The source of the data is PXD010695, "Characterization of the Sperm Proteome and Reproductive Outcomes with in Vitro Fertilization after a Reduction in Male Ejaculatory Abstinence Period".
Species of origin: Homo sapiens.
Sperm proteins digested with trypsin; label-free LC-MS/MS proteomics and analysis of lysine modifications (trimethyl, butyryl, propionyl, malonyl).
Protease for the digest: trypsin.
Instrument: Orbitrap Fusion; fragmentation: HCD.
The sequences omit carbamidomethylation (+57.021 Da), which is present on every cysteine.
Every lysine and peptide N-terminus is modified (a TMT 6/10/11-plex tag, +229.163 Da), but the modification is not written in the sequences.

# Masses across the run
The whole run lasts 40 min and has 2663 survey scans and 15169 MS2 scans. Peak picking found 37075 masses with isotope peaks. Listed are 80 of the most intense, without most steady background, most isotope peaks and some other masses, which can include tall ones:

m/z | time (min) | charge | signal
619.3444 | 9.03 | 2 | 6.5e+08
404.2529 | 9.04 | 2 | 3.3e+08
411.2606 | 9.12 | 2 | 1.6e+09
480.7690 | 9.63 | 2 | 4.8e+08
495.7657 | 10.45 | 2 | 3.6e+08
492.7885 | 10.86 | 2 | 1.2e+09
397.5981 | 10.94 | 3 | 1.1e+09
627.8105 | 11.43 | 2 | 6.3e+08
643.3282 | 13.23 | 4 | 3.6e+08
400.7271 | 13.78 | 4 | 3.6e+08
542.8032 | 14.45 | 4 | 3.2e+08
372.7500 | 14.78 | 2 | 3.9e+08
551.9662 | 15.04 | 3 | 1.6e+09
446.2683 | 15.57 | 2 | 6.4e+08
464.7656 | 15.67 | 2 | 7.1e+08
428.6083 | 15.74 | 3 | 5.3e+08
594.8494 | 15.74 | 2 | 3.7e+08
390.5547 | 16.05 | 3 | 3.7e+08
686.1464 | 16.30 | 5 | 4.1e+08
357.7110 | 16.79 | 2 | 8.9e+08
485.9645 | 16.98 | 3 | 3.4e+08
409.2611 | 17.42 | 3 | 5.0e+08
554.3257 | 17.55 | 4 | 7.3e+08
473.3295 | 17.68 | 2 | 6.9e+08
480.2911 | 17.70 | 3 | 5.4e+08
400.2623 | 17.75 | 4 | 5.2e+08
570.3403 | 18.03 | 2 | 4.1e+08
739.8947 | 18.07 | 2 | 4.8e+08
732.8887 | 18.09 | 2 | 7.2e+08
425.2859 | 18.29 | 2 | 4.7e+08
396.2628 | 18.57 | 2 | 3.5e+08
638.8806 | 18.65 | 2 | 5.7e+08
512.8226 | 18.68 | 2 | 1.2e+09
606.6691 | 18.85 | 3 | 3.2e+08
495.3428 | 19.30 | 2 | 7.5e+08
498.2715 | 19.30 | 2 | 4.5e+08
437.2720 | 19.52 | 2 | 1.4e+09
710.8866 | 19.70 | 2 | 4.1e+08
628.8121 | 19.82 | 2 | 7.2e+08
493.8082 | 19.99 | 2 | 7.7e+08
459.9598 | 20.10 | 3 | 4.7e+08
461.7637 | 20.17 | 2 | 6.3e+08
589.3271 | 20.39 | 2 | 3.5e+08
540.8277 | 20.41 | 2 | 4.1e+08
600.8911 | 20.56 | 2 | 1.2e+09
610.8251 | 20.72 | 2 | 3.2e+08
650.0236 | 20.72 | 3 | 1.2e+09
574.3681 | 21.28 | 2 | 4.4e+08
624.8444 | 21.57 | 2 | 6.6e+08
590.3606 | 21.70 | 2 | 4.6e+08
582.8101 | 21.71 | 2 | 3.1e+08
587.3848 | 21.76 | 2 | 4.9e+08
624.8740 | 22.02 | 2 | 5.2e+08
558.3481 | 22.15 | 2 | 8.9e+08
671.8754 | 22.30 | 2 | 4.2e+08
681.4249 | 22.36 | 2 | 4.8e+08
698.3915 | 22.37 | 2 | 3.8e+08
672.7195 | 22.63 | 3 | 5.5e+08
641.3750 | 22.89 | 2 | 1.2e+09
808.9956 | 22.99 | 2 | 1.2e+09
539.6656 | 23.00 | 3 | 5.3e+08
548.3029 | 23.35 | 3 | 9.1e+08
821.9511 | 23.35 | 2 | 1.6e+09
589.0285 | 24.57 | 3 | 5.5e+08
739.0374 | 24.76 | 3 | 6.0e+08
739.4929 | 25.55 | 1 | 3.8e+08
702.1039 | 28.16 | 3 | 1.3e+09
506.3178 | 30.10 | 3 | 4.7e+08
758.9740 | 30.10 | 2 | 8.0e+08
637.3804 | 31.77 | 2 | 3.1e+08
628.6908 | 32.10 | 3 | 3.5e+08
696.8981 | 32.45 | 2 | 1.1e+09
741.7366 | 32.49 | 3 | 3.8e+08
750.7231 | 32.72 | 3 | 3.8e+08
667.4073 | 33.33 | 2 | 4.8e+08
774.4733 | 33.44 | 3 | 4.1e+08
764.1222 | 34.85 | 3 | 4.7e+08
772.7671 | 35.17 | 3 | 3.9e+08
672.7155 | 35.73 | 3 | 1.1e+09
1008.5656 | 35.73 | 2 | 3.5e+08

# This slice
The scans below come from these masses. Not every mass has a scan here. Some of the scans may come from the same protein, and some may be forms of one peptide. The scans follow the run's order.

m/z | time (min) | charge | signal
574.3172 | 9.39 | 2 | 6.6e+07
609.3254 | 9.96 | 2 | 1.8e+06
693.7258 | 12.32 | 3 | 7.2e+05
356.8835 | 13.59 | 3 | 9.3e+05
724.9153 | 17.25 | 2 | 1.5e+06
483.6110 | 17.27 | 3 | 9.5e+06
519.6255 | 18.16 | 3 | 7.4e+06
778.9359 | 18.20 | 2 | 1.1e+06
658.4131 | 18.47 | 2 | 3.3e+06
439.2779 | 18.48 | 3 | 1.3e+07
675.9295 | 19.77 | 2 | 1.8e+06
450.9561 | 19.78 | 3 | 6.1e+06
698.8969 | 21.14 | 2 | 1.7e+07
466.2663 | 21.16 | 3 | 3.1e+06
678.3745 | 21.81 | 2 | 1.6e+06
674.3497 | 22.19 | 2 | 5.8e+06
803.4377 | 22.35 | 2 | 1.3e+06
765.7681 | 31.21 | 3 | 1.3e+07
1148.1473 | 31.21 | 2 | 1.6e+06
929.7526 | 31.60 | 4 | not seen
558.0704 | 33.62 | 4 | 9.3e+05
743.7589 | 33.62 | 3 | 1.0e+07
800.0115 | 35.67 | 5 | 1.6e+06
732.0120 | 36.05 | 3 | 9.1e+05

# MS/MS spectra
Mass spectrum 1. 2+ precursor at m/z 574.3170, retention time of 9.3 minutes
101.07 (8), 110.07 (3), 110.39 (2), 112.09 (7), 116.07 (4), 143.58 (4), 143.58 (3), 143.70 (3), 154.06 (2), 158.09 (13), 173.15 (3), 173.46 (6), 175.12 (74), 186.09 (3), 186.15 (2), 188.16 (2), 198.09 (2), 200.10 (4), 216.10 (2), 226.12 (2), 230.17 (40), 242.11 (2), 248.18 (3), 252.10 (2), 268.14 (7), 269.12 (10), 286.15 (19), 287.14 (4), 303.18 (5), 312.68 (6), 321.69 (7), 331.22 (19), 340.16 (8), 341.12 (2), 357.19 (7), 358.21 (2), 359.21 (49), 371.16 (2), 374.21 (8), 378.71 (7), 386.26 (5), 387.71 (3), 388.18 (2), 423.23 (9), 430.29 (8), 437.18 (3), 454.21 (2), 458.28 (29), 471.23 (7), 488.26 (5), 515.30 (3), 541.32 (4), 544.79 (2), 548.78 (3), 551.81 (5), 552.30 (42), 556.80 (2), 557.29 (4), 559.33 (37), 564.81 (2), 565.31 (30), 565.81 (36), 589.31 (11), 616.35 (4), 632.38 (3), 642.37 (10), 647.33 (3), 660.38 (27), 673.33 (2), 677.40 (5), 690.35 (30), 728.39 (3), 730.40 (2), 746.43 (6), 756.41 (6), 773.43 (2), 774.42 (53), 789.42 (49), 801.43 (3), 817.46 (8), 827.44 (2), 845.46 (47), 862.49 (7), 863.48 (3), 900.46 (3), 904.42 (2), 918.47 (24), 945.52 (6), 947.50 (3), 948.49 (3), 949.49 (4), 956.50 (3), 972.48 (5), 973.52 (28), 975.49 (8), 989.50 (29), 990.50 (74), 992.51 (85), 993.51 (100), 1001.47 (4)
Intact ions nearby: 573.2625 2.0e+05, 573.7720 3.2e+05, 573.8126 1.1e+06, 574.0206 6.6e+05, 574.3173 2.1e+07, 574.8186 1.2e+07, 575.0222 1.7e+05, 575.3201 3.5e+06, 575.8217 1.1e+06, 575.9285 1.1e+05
Matched peaks:
175.12	y1 +R
303.18	y2 +Q
374.21	y3 +A
488.26	y4 +N
589.31	y5 +T
690.35	y6 +T
789.42	y7 +V
359.21	b1 +E
458.28	b2 +V
559.33	b3 +T
660.38	b4 +T
774.42	b5 +N
845.46	b6 +A
973.52	b7 +Q
158.09	y1-NH3
286.15	y2-NH3
357.19	y3-NH3
471.23	y4-NH3
673.33	y6-NH3
541.32	b3-H2O
642.37	b4-H2O
756.41	b5-H2O
827.44	b6-H2O
956.50	b7-NH3
331.22	a1
430.29	a2
632.38	a4
746.43	a5
817.46	a6
945.52	a7
565.31	prec-H2O++
186.09	internal NA
198.09	internal TN-H2O
200.10	internal AQ
216.10	internal TN
269.12	internal TNA-H2O
287.14	internal TNA
388.18	internal TTNA
101.07	imm. Q
112.09	imm. R-NH3
230.17	intact tag
565.81	prec-H2O++ M+1
Likeliest peptide: EVTTNAQR (prob. 99%)
From: Cysteine-rich secretory protein 2 (CRISP2, P16562)

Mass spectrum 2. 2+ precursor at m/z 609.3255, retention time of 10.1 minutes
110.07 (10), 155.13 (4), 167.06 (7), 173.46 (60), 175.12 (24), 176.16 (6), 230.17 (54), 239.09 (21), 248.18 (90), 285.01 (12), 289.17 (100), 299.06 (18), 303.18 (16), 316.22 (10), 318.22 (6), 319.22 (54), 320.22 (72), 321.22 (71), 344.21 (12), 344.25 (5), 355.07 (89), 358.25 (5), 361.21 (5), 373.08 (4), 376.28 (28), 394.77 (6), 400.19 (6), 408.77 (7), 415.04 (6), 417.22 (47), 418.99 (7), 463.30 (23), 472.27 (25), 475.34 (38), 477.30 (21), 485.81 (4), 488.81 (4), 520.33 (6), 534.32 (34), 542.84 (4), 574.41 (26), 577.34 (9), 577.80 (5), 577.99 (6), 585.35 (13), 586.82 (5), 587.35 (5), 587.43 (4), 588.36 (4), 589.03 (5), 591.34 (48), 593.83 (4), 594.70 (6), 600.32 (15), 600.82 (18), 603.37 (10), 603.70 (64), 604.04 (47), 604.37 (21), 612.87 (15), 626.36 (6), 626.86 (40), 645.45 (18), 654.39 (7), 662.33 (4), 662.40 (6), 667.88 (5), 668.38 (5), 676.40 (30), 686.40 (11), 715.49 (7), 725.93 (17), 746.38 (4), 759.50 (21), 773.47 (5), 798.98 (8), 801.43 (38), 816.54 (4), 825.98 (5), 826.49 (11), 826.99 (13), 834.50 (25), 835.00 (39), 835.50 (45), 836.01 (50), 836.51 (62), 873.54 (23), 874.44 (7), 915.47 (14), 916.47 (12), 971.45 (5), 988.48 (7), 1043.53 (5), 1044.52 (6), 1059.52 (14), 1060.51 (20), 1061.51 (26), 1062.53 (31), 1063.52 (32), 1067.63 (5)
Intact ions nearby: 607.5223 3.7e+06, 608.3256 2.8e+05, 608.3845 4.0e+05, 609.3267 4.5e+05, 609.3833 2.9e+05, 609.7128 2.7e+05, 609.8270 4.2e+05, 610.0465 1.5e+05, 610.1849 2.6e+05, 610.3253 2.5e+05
Matched peaks:
175.12	y1 +R
303.18	y2 +Q
417.22	y3 +N
686.40	b4
801.43	b5 +D
915.47	b6 +N
1043.53	b7 +Q
400.19	y3-NH3
600.32	prec-H2O++
600.82	prec-NH3++
230.17	intact tag
Likeliest peptide: QQLSDNQR (prob. 40%) / other (prob. 60%)
From: 1-phosphatidylinositol 4,5-bisphosphate phosphodiesterase epsilon-1 (PLCE1, Q9P212), if the peptide is right
Likely also present: KQTHNNAVVK [z=3] - y1 376.28, y2 475.34, y3 574.41, y4 645.45, b2 715.49, b3 816.54, y6 873.54

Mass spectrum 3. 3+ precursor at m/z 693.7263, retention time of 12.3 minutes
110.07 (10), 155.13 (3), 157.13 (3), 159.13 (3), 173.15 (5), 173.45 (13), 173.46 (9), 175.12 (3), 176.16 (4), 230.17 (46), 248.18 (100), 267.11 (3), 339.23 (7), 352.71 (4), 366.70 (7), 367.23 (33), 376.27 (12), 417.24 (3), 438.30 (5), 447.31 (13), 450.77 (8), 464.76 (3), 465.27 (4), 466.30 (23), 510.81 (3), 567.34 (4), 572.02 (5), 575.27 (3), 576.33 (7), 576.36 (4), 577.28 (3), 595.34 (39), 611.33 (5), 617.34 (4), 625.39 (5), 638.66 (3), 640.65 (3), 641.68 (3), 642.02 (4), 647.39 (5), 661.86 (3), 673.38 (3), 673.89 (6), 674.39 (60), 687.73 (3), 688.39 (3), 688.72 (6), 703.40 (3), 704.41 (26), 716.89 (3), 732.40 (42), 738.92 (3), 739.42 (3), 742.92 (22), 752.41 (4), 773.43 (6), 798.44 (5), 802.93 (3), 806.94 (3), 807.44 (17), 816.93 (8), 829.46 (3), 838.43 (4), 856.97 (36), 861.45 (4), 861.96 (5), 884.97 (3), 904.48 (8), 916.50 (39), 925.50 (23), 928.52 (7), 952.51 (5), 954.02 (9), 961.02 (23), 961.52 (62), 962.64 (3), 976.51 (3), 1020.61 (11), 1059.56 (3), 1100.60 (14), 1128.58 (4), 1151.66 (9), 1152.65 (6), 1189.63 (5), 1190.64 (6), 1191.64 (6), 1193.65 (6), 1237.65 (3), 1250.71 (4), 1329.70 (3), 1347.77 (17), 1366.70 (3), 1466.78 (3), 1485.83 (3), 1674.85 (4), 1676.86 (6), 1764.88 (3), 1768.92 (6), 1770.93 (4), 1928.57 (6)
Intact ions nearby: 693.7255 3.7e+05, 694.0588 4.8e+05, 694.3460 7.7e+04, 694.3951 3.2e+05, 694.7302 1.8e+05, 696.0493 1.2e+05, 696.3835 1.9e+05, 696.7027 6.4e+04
Matched peaks: none made
Likeliest peptide: no reliable match

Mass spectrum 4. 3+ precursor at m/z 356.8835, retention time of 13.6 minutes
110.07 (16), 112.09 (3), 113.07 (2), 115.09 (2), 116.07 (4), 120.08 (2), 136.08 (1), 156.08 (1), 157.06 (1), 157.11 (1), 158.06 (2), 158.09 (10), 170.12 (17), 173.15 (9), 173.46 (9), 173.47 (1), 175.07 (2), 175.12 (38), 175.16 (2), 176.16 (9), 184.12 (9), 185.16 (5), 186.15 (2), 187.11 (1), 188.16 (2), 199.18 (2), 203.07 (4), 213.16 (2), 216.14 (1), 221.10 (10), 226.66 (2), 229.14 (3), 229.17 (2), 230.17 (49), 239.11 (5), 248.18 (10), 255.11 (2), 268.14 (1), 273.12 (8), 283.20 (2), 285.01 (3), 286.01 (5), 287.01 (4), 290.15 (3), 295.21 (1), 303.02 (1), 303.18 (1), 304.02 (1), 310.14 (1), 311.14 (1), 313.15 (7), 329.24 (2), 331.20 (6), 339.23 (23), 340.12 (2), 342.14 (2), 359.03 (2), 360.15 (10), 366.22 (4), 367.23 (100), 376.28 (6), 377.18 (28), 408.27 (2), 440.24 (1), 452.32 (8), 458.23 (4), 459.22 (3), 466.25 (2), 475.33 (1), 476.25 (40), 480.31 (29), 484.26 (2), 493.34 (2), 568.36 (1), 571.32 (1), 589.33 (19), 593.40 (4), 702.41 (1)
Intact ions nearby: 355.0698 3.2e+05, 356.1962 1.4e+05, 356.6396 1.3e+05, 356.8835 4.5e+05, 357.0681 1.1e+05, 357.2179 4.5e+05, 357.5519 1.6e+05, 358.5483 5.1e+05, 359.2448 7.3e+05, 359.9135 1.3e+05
Matched peaks:
175.12	y1 +R
290.15	y2 +D
377.18	y3 +S
476.25	y4 +V
589.33	y5 +L
702.41	y6 +I
367.23	b1 +H
184.12	b1++
480.31	b2 +I
593.40	b3 +L
157.11	y1-H2O
158.09	y1-NH3
273.12	y2-NH3
360.15	y3-NH3
458.23	y4-H2O
459.22	y4-NH3
571.32	y5-H2O
339.23	a1
452.32	a2
175.07	internal SD-CO
185.16	internal LV-CO
187.11	internal VS
203.07	internal SD
213.16	internal LV
110.07	imm. H
112.09	imm. R-NH3
230.17	intact tag
Likeliest peptide: HILVSDR (prob. 99%)
From: Carbohydrate sulfotransferase 14 (CHST14, Q8NCH0)

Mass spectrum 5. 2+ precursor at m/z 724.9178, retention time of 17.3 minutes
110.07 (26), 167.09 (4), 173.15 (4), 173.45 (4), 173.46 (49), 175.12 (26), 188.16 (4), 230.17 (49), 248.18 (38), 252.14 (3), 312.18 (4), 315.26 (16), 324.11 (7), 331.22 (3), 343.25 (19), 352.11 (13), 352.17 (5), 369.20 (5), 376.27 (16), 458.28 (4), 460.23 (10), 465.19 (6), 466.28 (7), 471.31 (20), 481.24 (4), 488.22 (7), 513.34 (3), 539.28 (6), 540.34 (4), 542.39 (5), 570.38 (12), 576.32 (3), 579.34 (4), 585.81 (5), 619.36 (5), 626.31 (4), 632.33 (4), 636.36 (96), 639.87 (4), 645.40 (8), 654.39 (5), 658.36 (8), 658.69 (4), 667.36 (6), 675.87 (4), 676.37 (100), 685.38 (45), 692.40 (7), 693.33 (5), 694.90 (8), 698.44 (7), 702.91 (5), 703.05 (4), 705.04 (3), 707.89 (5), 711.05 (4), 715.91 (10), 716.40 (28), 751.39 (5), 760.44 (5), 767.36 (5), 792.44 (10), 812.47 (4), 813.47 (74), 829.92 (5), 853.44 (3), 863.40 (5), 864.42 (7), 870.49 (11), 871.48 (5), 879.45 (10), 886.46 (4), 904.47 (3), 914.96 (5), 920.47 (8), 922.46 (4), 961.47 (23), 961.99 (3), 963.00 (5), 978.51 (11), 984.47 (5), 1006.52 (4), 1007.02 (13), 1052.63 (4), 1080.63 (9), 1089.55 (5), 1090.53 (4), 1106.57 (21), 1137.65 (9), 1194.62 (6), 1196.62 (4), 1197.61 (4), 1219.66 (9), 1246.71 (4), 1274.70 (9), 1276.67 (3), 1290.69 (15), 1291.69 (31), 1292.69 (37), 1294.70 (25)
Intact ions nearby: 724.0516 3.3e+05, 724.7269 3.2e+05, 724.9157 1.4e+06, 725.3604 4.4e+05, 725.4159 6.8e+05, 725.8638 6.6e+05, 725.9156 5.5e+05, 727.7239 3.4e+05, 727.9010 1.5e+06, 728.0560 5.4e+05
Matched peaks:
175.12	y1 +R
312.18	y2 +H
369.20	y3 +G
579.34	y5 +PI
636.36	y6 +G
751.39	y7 +N(+0.98)
879.45	y8 +Q
978.51	y9 +V
1106.57	y10 +Q
343.25	b1 +L
471.31	b2 +Q
570.38	b3 +V
698.44	b4 +Q
813.47	b5 +N(+0.98)
870.49	b6 +G
1080.63	b8 +PI
1137.65	b9 +G
1274.70	b10 +H
352.17	y3-NH3
1089.55	y10-NH3
315.26	a1
542.39	a3
1052.63	a8
1246.71	a10
715.91	prec-H2O++
716.40	prec-NH3++
110.07	imm. H
230.17	intact tag
Likeliest peptide: LQVQN(+0.98)GPIGHR (prob. 90%)
From: Synaptojanin-2-binding protein (SYNJ2BP, P57105)

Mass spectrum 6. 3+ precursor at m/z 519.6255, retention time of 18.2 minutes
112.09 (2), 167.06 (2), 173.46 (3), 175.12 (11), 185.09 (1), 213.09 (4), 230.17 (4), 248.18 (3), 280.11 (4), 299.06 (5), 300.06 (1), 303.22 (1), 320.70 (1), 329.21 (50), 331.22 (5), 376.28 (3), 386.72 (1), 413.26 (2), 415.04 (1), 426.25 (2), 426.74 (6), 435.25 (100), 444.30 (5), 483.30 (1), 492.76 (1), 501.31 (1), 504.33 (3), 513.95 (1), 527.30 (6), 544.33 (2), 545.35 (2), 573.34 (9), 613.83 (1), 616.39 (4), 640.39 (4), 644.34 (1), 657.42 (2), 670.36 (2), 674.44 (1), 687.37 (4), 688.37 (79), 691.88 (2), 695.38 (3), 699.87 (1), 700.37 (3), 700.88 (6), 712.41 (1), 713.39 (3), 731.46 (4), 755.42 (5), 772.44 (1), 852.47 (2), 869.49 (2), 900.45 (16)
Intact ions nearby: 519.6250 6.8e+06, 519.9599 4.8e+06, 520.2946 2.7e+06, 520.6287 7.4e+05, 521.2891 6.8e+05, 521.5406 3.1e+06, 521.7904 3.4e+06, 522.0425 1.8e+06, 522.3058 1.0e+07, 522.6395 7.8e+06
Matched peaks:
175.12	y1 +R
544.33	y4 +NVR
657.42	y5 +L
329.21	y5++
772.44	y6 +D
386.72	y6++
869.49	y7 +P
435.25	y7++
492.76	y8++ +D
613.83	y10++ +LE
331.22	b1 +T
444.30	b2 +L
573.34	b3 +E
688.37	b4 +D
900.45	b6 +PD
691.88	b10++
413.26	y3-NH3
527.30	y4-NH3
640.39	y5-NH3
320.70	y5-NH3++
755.42	y6-NH3
852.47	y7-NH3
426.25	y7-H2O++
426.74	y7-NH3++
670.36	b4-H2O
303.22	a1
545.35	a3
513.95	prec-NH3+++
185.09	internal DP-CO
213.09	internal DP
483.30	internal LNVR
695.38	internal PDLNVR
112.09	imm. R-NH3
230.17	intact tag
Likeliest peptide: TLEDPDLNVRR (prob. 99%)
From: Cullin-associated NEDD8-dissociated protein 1 (CAND1, Q86VP6)

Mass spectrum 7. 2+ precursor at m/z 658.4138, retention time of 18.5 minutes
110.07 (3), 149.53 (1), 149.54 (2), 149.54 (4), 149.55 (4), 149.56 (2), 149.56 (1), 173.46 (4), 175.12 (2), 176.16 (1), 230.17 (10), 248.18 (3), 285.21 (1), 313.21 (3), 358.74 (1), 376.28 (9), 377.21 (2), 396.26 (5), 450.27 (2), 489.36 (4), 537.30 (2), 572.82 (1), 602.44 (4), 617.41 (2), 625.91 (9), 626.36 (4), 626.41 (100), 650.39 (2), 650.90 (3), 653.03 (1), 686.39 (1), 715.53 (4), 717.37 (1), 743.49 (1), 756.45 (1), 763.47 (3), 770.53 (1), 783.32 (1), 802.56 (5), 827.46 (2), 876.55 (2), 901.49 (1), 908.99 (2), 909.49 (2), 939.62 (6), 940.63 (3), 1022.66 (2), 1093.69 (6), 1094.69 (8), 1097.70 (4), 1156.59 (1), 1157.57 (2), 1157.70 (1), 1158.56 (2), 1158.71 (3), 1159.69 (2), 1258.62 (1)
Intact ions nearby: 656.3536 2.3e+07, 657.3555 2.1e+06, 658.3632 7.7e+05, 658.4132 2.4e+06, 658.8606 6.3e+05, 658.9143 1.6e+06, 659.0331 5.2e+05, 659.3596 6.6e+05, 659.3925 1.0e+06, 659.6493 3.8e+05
Matched peaks:
376.28	y1 +K
489.36	y2 +I
602.44	y3 +L
715.53	y4 +L
802.56	y5 +S
939.62	y6 +H
377.21	b1 +M(+15.99)
827.46	b5
450.27	b2-CH4SO
537.30	b3-CH4SO
650.39	b4-CH4SO
763.47	b5-CH4SO
876.55	b6-CH4SO
626.41	prec-CH4SO++
110.07	imm. H
230.17	intact tag
Likeliest peptide: M(+15.99)HSLLIK (prob. 90%)
From: Coatomer subunit alpha (COPA, P53621)

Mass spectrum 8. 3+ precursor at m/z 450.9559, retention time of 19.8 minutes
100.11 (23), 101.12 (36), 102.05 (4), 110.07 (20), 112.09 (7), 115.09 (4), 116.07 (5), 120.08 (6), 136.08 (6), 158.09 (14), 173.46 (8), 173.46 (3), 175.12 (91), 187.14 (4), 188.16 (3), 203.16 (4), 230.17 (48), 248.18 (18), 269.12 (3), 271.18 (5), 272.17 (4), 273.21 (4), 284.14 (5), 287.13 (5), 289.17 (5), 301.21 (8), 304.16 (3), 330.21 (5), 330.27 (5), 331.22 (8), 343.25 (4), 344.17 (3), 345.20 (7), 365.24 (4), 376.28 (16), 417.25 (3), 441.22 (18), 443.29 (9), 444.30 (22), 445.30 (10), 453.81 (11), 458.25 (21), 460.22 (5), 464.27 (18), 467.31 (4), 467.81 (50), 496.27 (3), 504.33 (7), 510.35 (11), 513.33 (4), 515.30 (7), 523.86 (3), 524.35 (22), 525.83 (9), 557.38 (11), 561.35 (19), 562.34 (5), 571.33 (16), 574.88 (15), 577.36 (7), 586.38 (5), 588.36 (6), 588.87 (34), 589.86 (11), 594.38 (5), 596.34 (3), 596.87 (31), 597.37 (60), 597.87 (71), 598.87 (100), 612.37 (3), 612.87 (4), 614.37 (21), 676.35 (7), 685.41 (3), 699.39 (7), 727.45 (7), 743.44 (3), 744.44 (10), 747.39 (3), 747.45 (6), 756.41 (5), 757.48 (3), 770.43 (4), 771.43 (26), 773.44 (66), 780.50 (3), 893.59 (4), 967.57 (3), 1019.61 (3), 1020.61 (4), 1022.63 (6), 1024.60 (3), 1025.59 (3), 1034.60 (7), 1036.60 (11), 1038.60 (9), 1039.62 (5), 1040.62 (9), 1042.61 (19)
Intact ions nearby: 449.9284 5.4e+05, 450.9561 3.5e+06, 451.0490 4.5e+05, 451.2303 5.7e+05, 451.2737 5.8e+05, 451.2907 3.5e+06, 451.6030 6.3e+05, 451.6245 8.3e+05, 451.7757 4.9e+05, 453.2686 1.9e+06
Matched peaks:
175.12	y1 +R
304.16	y2 +E
417.25	y3 +L
444.30	y5++ +LK
525.83	y6++ +Y
301.21	b1 +A
464.27	b2 +Y
577.36	b3 +L
467.81	b4++ +K
524.35	b5++ +L
588.87	b6++ +E
158.09	y1-NH3
287.13	y2-NH3
757.48	y4-NH3
273.21	a1
102.05	imm. E
112.09	imm. R-NH3
136.08	imm. Y
230.17	intact tag
Likeliest peptide: AYLKLER (prob. 99%)
From: Cerebellin-1 (CBLN1, P23435)

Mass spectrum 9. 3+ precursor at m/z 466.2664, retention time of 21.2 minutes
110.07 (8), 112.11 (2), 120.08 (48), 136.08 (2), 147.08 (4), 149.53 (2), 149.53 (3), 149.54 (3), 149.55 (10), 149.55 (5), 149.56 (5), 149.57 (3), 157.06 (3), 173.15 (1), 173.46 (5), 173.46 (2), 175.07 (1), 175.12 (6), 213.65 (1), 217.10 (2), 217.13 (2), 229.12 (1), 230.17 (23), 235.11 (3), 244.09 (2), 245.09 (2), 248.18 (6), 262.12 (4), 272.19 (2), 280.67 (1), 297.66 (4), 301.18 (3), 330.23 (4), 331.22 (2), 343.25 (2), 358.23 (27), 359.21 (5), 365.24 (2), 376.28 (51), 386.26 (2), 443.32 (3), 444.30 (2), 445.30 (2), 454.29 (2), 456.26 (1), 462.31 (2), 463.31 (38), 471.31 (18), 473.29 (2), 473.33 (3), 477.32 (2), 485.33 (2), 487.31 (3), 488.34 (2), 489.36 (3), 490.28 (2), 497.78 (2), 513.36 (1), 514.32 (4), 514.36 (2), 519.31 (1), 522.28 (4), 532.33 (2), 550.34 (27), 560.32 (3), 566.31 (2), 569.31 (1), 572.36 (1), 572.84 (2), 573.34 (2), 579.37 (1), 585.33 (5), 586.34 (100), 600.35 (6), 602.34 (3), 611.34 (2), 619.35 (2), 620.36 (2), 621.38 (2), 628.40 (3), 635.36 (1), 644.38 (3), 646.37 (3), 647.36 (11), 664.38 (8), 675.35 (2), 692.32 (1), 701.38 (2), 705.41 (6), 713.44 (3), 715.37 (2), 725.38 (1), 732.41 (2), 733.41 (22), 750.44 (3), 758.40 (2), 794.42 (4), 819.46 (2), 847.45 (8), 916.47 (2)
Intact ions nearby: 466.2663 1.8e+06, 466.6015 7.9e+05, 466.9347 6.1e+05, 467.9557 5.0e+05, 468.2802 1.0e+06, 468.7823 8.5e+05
Matched peaks:
376.28	y1 +K
463.31	y2 +S
550.34	y3 +S
664.38	y4 +N
358.23	b1 +Q
471.31	b2 +L
586.34	b3 +D
733.41	b4 +F
847.45	b5 +N
445.30	y2-H2O
532.33	y3-H2O
646.37	y4-H2O
647.36	y4-NH3
794.42	y5-NH3
454.29	b2-NH3
569.31	b3-NH3
916.47	b6-H2O
330.23	a1
443.32	a2
705.41	a4
819.46	a5
147.08	internal SS-CO
157.06	internal SS-H2O
175.07	internal SS
229.12	internal LD
262.12	internal FN
120.08	imm. F
230.17	intact tag
Likeliest peptide: QLDFNSSK (prob. 99%)
From: Coatomer subunit alpha (COPA, P53621)

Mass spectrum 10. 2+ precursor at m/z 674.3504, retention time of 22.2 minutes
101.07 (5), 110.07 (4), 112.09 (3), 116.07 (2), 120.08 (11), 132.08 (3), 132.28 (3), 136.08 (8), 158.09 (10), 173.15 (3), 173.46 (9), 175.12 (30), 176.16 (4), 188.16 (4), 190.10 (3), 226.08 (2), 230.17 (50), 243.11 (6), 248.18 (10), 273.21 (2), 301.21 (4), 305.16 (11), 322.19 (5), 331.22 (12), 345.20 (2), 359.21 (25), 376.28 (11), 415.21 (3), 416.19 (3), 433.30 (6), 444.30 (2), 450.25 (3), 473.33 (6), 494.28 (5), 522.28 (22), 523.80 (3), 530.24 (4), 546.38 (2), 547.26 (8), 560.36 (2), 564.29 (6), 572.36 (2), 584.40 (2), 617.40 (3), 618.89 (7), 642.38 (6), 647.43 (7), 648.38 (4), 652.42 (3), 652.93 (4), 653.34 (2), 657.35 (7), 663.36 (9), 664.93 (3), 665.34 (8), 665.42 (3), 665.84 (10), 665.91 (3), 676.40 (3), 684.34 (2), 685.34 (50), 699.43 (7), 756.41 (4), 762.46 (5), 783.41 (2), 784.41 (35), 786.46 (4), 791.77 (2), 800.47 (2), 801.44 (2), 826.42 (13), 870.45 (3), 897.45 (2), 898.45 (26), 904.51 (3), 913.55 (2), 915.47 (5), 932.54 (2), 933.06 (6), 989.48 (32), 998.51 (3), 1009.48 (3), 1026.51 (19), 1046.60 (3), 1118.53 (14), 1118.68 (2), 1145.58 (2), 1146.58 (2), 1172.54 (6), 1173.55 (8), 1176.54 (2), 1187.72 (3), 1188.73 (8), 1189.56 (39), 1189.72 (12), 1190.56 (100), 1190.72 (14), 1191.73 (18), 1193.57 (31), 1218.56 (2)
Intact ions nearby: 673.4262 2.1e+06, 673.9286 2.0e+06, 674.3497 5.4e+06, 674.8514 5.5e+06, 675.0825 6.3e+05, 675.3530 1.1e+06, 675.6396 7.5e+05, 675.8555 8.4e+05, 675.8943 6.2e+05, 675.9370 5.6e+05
Matched peaks:
175.12	y1 +R
322.19	y2 +F
450.25	y3 +Q
564.29	y4 +N
663.36	y5 +V
826.42	y6 +Y
989.48	y7 +Y
359.21	b1 +E
522.28	b2 +Y
685.34	b3 +Y
784.41	b4 +V
898.45	b5 +N
1026.51	b6 +Q
158.09	y1-NH3
305.16	y2-NH3
547.26	y4-NH3
1009.48	b6-NH3
331.22	a1
494.28	a2
657.35	a3
756.41	a4
998.51	a6
665.34	prec-H2O++
665.84	prec-NH3++
243.11	internal NQ
101.07	imm. Q
112.09	imm. R-NH3
120.08	imm. F
136.08	imm. Y
230.17	intact tag
Likeliest peptide: EYYVNQFR (prob. 99%)
From: RalBP1-associated Eps domain-containing protein 2 (REPS2, Q8NFH8)

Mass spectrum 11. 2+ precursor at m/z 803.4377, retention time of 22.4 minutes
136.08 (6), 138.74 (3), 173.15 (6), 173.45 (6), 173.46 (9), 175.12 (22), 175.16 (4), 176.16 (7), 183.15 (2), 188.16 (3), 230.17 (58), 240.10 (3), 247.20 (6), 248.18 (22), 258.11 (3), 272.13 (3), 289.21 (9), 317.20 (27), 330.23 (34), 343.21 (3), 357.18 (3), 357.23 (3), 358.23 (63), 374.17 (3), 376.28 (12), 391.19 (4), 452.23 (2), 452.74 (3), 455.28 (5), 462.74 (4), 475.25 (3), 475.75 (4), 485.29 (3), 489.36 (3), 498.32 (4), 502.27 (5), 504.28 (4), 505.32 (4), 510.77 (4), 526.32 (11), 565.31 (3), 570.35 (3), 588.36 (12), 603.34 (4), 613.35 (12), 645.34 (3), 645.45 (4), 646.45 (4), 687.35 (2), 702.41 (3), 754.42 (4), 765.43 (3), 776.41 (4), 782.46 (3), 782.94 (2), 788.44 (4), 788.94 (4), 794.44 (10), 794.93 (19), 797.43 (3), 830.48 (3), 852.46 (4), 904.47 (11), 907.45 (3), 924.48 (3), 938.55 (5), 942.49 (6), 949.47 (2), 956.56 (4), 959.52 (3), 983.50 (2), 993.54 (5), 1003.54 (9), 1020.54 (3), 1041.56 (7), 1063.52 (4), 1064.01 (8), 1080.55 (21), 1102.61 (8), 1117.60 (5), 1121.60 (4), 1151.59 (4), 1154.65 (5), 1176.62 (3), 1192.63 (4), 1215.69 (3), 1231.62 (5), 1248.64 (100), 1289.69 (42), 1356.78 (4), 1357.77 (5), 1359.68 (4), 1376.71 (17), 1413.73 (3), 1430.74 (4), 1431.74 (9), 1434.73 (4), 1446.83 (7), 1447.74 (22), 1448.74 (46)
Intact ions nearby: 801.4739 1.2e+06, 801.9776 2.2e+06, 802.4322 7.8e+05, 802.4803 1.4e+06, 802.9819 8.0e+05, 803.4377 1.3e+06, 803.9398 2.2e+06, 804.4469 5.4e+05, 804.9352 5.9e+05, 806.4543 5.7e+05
Matched peaks:
175.12	y1 +R
452.23	y3 +YN
565.31	y4 +L
765.43	y6 +TV
852.46	y7 +S
983.50	y8 +M
1080.55	y9 +P
1151.59	y10 +A
1248.64	y11 +P
358.23	b1 +Q
455.28	b2 +P
526.32	b3 +A
754.42	b5 +PM
942.49	b7 +ST
1041.56	b8 +V
1154.65	b9 +L
1431.74	b11 +YN
272.13	y2-NH3
1063.52	y9-NH3
1231.62	y11-NH3
924.48	b7-H2O
1413.73	b11-H2O
330.23	a1
498.32	a3
794.44	prec-H2O++
136.08	imm. Y
230.17	intact tag
Likeliest peptide: QPAPMSTVLYNR (prob. 99%)
From: NudC domain-containing protein 1 (NUDCD1, Q96RS6)
Likely also present: SPAQYQVVLSER [z=2] - y3 391.19, b3 485.29, y4 504.28, y5 603.34, b4 613.35, y6 702.41, b5 776.41, y7 830.48, b6 904.47, y8 993.54, b7 1003.54, b8 1102.61, y9 1121.60, y10 1192.63, b9 1215.69, y11 1289.69

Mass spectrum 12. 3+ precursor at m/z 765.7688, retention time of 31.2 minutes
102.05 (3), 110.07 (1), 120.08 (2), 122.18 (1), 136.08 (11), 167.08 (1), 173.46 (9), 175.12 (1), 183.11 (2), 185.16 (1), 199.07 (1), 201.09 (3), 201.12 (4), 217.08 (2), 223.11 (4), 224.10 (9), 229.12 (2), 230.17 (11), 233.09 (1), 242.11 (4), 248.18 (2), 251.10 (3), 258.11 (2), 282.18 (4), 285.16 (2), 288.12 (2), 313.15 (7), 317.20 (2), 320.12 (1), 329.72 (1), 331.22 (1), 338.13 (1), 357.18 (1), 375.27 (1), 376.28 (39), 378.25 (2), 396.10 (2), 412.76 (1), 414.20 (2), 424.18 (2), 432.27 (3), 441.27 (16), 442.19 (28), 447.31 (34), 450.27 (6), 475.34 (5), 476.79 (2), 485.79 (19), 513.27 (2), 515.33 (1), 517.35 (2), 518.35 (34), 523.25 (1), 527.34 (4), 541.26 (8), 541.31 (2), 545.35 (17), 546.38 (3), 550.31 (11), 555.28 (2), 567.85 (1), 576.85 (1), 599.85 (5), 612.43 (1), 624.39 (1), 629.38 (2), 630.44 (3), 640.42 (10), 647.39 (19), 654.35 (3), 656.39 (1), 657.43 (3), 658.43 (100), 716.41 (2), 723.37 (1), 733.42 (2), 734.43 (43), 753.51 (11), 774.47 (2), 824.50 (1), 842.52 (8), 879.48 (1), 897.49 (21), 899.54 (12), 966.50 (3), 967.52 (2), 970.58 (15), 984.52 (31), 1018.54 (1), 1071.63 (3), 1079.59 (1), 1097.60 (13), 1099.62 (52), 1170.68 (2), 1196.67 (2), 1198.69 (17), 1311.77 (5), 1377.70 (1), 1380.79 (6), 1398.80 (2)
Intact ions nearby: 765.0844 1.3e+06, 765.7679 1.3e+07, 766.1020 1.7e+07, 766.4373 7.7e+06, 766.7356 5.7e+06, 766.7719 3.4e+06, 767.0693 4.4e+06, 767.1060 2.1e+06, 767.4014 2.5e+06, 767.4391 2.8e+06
Matched peaks:
376.28	y1 +K
447.31	y2 +A
518.35	y3 +A
647.39	y4 +E
734.43	y5 +S
897.49	y6 +Y
984.52	y7 +S
1097.60	y8 +L
1196.67	y9 +V
331.22	b1 +T
432.27	b2 +T
545.35	b3 +L
658.43	b4 +L
842.52	b6 +PS
899.54	b7 +G
970.58	b8 +A
1099.62	b9 +E
1198.69	b10 +V
1311.77	b11 +L
1398.80	b12 +S
629.38	y4-H2O
716.41	y5-H2O
879.48	y6-H2O
1079.59	y8-H2O
527.34	b3-H2O
640.42	b4-H2O
824.50	b6-H2O
1380.79	b12-H2O
517.35	a3
630.44	a4
1071.63	a9
183.11	internal LS-H2O
199.07	internal SE-H2O
201.09	internal AE
201.12	internal LS
217.08	internal SE
223.11	internal SY-CO
224.10	internal PSG-H2O
229.12	internal EV
233.09	internal SY-H2O
242.11	internal PSG
251.10	internal SY
258.11	internal GAE
288.12	internal SEA
313.15	internal PSGA
320.12	internal SYS-H2O
338.13	internal SYS
357.18	internal GAEV
442.19	internal PSGAE
541.26	internal PSGAEV
102.05	imm. E
136.08	imm. Y
230.17	intact tag
Likeliest peptide: TTLLPSGAEVLSYSEAAK (prob. 99%)
From: Metalloreductase STEAP4 (STEAP4, Q687X5)
Likely also present: SPLIIFSDCDM(+15.99)NNAVK [z=3] - y2 475.34, y3 546.38, b5 753.51, y5 774.47, b10 1377.70

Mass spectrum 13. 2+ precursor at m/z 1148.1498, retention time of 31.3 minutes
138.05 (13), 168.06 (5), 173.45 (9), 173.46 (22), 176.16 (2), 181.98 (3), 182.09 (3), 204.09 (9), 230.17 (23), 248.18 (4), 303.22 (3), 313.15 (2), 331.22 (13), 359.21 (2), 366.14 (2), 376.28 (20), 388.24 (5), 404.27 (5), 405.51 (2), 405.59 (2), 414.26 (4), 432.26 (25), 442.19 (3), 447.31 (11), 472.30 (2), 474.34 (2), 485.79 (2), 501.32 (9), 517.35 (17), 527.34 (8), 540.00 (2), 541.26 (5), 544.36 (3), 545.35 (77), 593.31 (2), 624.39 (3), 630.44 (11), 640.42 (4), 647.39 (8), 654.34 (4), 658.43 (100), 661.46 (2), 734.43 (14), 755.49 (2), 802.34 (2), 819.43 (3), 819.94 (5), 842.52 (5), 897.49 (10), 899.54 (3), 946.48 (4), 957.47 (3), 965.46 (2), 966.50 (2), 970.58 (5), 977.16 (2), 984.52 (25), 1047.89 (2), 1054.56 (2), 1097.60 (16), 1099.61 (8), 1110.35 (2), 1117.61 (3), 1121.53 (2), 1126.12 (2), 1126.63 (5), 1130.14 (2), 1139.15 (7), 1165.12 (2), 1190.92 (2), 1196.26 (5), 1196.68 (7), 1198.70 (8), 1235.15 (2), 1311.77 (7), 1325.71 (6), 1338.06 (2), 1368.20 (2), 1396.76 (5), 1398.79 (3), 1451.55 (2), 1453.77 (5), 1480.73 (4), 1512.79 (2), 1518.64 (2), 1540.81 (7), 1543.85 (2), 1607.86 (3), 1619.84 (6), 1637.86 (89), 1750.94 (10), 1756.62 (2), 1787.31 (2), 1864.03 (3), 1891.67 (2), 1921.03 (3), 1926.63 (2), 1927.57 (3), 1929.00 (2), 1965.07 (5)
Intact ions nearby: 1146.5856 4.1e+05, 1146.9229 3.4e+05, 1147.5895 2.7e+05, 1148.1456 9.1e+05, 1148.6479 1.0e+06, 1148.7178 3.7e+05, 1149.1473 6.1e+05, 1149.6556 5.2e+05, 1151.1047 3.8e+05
Same neutral mass as scan 12, in a different charge state and at about the same time. Recurring here: scan 12's b12, y1, y2, y4, y5, y6, y7 and y8.
Matched peaks:
376.28	y1 +K
447.31	y2 +A
647.39	y4 +EA
734.43	y5 +S
897.49	y6 +Y
984.52	y7 +S
1097.60	y8 +L
1325.71	y10 +EV
1396.76	y11 +A
1453.77	y12 +G
1540.81	y13 +S
1637.86	y14 +P
819.43	y14++
1750.94	y15 +L
1864.03	y16 +L
1965.07	y17 +T
331.22	b1 +T
432.26	b2 +T
545.35	b3 +L
658.43	b4 +L
755.49	b5 +P
842.52	b6 +S
899.54	b7 +G
970.58	b8 +A
1099.61	b9 +E
1198.70	b10 +V
1311.77	b11 +L
1398.79	b12 +S
501.32	y3-NH3
966.50	y7-H2O
1619.84	y14-H2O
414.26	b2-H2O
527.34	b3-H2O
640.42	b4-H2O
1543.85	b13-H2O
303.22	a1
404.27	a2
517.35	a3
630.44	a4
1139.15	prec-H2O++
313.15	internal PSGA
442.19	internal PSGAE
541.26	internal PSGAEV
230.17	intact tag
819.94	y14++ M+1
Likeliest peptide: TTLLPSGAEVLSYSEAAK (prob. 99%)
From: Metalloreductase STEAP4 (STEAP4, Q687X5)

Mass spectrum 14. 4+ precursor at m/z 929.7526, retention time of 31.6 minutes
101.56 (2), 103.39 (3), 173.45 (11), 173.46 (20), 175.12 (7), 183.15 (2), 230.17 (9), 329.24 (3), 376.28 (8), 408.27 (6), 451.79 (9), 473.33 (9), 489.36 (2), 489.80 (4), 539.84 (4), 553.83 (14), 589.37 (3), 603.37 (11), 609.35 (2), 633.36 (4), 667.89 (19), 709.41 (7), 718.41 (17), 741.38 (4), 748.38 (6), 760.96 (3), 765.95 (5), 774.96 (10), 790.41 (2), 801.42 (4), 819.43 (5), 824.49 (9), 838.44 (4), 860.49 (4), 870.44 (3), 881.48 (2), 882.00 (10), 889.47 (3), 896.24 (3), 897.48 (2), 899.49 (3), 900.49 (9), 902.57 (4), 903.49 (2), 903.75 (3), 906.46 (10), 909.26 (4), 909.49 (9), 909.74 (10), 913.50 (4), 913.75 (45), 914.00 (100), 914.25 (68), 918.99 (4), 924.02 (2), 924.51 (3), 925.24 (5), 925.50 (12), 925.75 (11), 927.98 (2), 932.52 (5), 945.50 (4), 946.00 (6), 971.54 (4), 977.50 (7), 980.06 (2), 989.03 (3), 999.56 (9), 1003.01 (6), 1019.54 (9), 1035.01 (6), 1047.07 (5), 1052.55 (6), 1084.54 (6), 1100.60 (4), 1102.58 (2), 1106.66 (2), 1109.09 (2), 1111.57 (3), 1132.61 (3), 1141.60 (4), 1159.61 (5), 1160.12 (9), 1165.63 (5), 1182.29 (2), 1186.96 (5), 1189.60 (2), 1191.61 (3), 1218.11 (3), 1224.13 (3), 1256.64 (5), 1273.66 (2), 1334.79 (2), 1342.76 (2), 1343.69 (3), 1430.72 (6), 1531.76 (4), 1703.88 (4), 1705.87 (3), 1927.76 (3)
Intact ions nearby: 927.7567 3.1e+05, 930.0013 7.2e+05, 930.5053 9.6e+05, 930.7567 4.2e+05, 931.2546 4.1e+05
Matched peaks:
175.12	y1 +R
902.57	y5
451.79	y5++
609.35	y8++ +LSD
790.41	y11++ +TNM(+15.99)
870.44	y12++ +C
977.50	y14++ +TL
1035.01	y15++ +D
1084.54	y16++ +V
1191.61	y18++ +TI
329.24	b1 +V
408.27	b3++ +KE
489.80	b4++ +Y
1106.66	b5 +Q
553.83	b5++
603.37	b6++ +V
667.89	b7++ +E
718.41	b8++ +T
774.96	b9++ +I
824.49	b10++ +V
882.00	b11++ +D
932.52	b12++ +T
838.44	y12-CH4SO++
945.50	y14-CH4SO++
1003.01	y15-CH4SO++
1052.55	y16-CH4SO++
1159.61	y18-CH4SO++
709.41	b8-H2O++
765.95	b9-H2O++
924.02	b12-NH3++
980.06	b13-H2O++
1705.87	b23-H2O++
913.75	prec-CH4SO++++
925.24	prec-H2O++++
925.50	prec-NH3++++
230.17	intact tag
914.00	prec-CH4SO++++ M+1
914.25	prec-CH4SO++++ M+2
924.51	b12-NH3++ M+1
925.75	prec-NH3++++ M+1
946.00	y14-CH4SO++ M+1
1160.12	y18-CH4SO++ M+1
Likeliest peptide: VKEYQVETIVDTLCTNM(+15.99)LSDKEQLR (prob. 99%)
From: Cullin-associated NEDD8-dissociated protein 1 (CAND1, Q86VP6)

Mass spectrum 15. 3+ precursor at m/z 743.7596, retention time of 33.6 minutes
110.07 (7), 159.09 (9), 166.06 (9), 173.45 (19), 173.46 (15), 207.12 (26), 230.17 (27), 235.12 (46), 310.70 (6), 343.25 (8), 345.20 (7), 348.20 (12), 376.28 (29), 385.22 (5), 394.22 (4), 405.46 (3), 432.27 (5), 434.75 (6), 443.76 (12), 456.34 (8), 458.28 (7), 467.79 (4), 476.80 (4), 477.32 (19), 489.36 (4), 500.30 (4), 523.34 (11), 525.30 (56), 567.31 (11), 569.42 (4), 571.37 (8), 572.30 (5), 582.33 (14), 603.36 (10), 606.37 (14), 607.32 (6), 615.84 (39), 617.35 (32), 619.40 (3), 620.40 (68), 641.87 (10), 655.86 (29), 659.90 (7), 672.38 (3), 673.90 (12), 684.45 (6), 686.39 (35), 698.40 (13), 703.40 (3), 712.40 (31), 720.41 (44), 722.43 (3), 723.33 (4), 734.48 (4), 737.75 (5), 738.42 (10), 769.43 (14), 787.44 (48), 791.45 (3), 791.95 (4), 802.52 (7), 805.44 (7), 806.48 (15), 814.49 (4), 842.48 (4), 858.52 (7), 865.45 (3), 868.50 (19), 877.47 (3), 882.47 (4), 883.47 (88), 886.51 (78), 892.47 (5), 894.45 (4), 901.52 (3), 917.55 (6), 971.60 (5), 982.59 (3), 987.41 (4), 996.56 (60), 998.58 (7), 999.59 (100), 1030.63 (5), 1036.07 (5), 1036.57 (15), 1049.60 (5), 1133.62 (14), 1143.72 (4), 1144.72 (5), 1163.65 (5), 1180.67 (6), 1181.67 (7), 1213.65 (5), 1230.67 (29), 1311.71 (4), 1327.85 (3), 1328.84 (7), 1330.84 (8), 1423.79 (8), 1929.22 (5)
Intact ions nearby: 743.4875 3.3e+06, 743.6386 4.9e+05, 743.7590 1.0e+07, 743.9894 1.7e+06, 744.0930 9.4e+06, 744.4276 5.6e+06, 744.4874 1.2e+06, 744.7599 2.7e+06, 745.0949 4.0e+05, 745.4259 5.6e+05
Matched peaks:
376.28	y1 +K
477.32	y2 +T
606.37	y3 +E
720.41	y4 +N
883.47	y5 +Y
996.56	y6 +L
1133.62	y7 +H
567.31	y7++
1230.67	y8 +P
615.84	y8++
672.38	y9++ +L
345.20	b1 +D
458.28	b2 +L
571.37	b3 +L
686.39	b4 +D
787.44	b5 +T
886.51	b6 +V
999.59	b7 +L
617.35	b9++ +PH
673.90	b10++ +L
1213.65	y8-NH3
607.32	y8-NH3++
769.43	b5-H2O
868.50	b6-H2O
858.52	a6
971.60	a7
737.75	prec-H2O+++
207.12	internal PH-CO
235.12	internal PH
348.20	internal LPH
110.07	imm. H
230.17	intact tag
Likeliest peptide: DLLDTVLPHLYNETK (prob. 99%)
From: Cullin-associated NEDD8-dissociated protein 1 (CAND1, Q86VP6)
Likely also present: LLIDEAILK [z=2] - b2 456.34, y2 489.36, b3 569.42, b4 684.45, y5 802.52, y6 917.55, y7 1030.63, y8 1143.72

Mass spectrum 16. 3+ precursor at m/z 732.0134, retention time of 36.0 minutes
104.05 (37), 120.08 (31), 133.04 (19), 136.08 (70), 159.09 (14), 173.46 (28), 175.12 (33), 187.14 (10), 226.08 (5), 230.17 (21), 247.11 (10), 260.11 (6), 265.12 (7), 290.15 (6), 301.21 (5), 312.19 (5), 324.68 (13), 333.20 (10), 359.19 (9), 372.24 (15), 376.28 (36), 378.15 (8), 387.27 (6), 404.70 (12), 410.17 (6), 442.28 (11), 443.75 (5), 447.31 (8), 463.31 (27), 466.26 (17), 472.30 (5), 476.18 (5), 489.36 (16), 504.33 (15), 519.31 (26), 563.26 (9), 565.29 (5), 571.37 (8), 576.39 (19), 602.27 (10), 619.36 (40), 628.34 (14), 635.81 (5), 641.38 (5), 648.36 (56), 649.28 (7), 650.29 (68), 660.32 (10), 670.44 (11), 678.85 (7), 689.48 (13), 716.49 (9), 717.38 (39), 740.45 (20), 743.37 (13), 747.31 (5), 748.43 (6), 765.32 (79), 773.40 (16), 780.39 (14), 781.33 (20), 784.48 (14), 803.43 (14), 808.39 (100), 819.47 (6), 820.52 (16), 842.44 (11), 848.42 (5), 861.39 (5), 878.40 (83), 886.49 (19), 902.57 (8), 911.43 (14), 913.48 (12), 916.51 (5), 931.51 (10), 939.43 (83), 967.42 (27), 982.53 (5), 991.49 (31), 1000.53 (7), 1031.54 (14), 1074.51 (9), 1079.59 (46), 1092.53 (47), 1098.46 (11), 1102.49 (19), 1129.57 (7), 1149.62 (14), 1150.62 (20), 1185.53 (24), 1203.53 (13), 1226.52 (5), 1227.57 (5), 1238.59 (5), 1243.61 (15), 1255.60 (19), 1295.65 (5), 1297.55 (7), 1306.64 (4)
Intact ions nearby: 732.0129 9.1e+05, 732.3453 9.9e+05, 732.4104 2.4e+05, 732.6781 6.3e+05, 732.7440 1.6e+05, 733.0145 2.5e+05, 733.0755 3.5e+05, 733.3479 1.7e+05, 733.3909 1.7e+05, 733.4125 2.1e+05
Matched peaks:
175.12	y1 +R
290.15	y2 +D
563.26	y4 +CL
650.29	y5 +S
765.32	y6 +D
878.40	y7 +L
991.49	y8 +L
1092.53	y9 +T
1255.60	y10 +Y
301.21	b1 +A
372.24	b2 +A
519.31	b3 +F
648.36	b4 +E
808.39	b5 +C
939.43	b6 +M
1102.49	b7 +Y
1203.53	b8 +T
747.31	y6-H2O
1185.53	b8-H2O
780.39	a5
911.43	a6
247.11	internal YT-H2O
265.12	internal YT
476.18	internal LDSC
104.05	imm. M
120.08	imm. F
133.04	imm. C(cam)
136.08	imm. Y
230.17	intact tag
Likeliest peptide: AAFECMYTLLDSCLDR (prob. 99%)
From: Cullin-associated NEDD8-dissociated protein 1 (CAND1, Q86VP6)

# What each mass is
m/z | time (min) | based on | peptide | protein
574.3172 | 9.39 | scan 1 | EVTTNAQR | CRISP2
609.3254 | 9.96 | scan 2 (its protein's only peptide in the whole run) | QQLSDNQR (only a guess) | PLCE1, if the peptide is right (rests on one peptide)
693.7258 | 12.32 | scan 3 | no label | -
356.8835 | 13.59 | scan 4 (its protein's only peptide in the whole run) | HILVSDR | CHST14 (rests on one peptide)
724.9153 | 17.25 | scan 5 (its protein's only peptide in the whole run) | LQVQN(+0.98)GPIGHR | SYNJ2BP (rests on one peptide)
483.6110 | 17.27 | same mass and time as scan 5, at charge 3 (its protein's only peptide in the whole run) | LQVQN(+0.98)GPIGHR | SYNJ2BP (rests on one peptide)
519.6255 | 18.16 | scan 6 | TLEDPDLNVRR | CAND1
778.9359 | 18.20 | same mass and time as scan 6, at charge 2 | TLEDPDLNVRR | CAND1
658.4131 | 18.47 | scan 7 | M(+15.99)HSLLIK | COPA
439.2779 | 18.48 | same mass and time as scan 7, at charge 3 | M(+15.99)HSLLIK | COPA
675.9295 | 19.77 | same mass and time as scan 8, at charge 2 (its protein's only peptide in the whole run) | AYLKLER | CBLN1 (rests on one peptide)
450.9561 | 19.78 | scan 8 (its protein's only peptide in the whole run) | AYLKLER | CBLN1 (rests on one peptide)
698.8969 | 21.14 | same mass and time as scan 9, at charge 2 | QLDFNSSK | COPA
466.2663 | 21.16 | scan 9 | QLDFNSSK | COPA
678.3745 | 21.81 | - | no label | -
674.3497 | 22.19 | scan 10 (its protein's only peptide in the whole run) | EYYVNQFR | REPS2 (rests on one peptide)
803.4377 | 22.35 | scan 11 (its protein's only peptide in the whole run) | QPAPMSTVLYNR | NUDCD1 (rests on one peptide)
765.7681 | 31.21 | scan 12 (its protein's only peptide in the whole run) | TTLLPSGAEVLSYSEAAK | STEAP4 (rests on one peptide)
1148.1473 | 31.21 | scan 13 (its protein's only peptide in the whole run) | TTLLPSGAEVLSYSEAAK | STEAP4 (rests on one peptide)
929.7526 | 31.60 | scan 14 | VKEYQVETIVDTLCTNM(+15.99)LSDKEQLR | CAND1
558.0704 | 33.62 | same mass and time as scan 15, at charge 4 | DLLDTVLPHLYNETK | CAND1
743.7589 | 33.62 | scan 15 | DLLDTVLPHLYNETK | CAND1
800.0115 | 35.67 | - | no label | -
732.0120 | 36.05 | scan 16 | AAFECMYTLLDSCLDR | CAND1

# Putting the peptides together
- Scans 6, 14, 15 and 16: 4 peptides of Cullin-associated NEDD8-dissociated protein 1 (CAND1, Q86VP6). These scans cover residues 79-103, 1014-1024, 1043-1057 and 1084-1099 of its 1230 residues.
- Scans 7 and 9: 2 peptides of Coatomer subunit alpha (COPA, P53621). These scans cover residues 343-350 and 432-438 of its 1224 residues.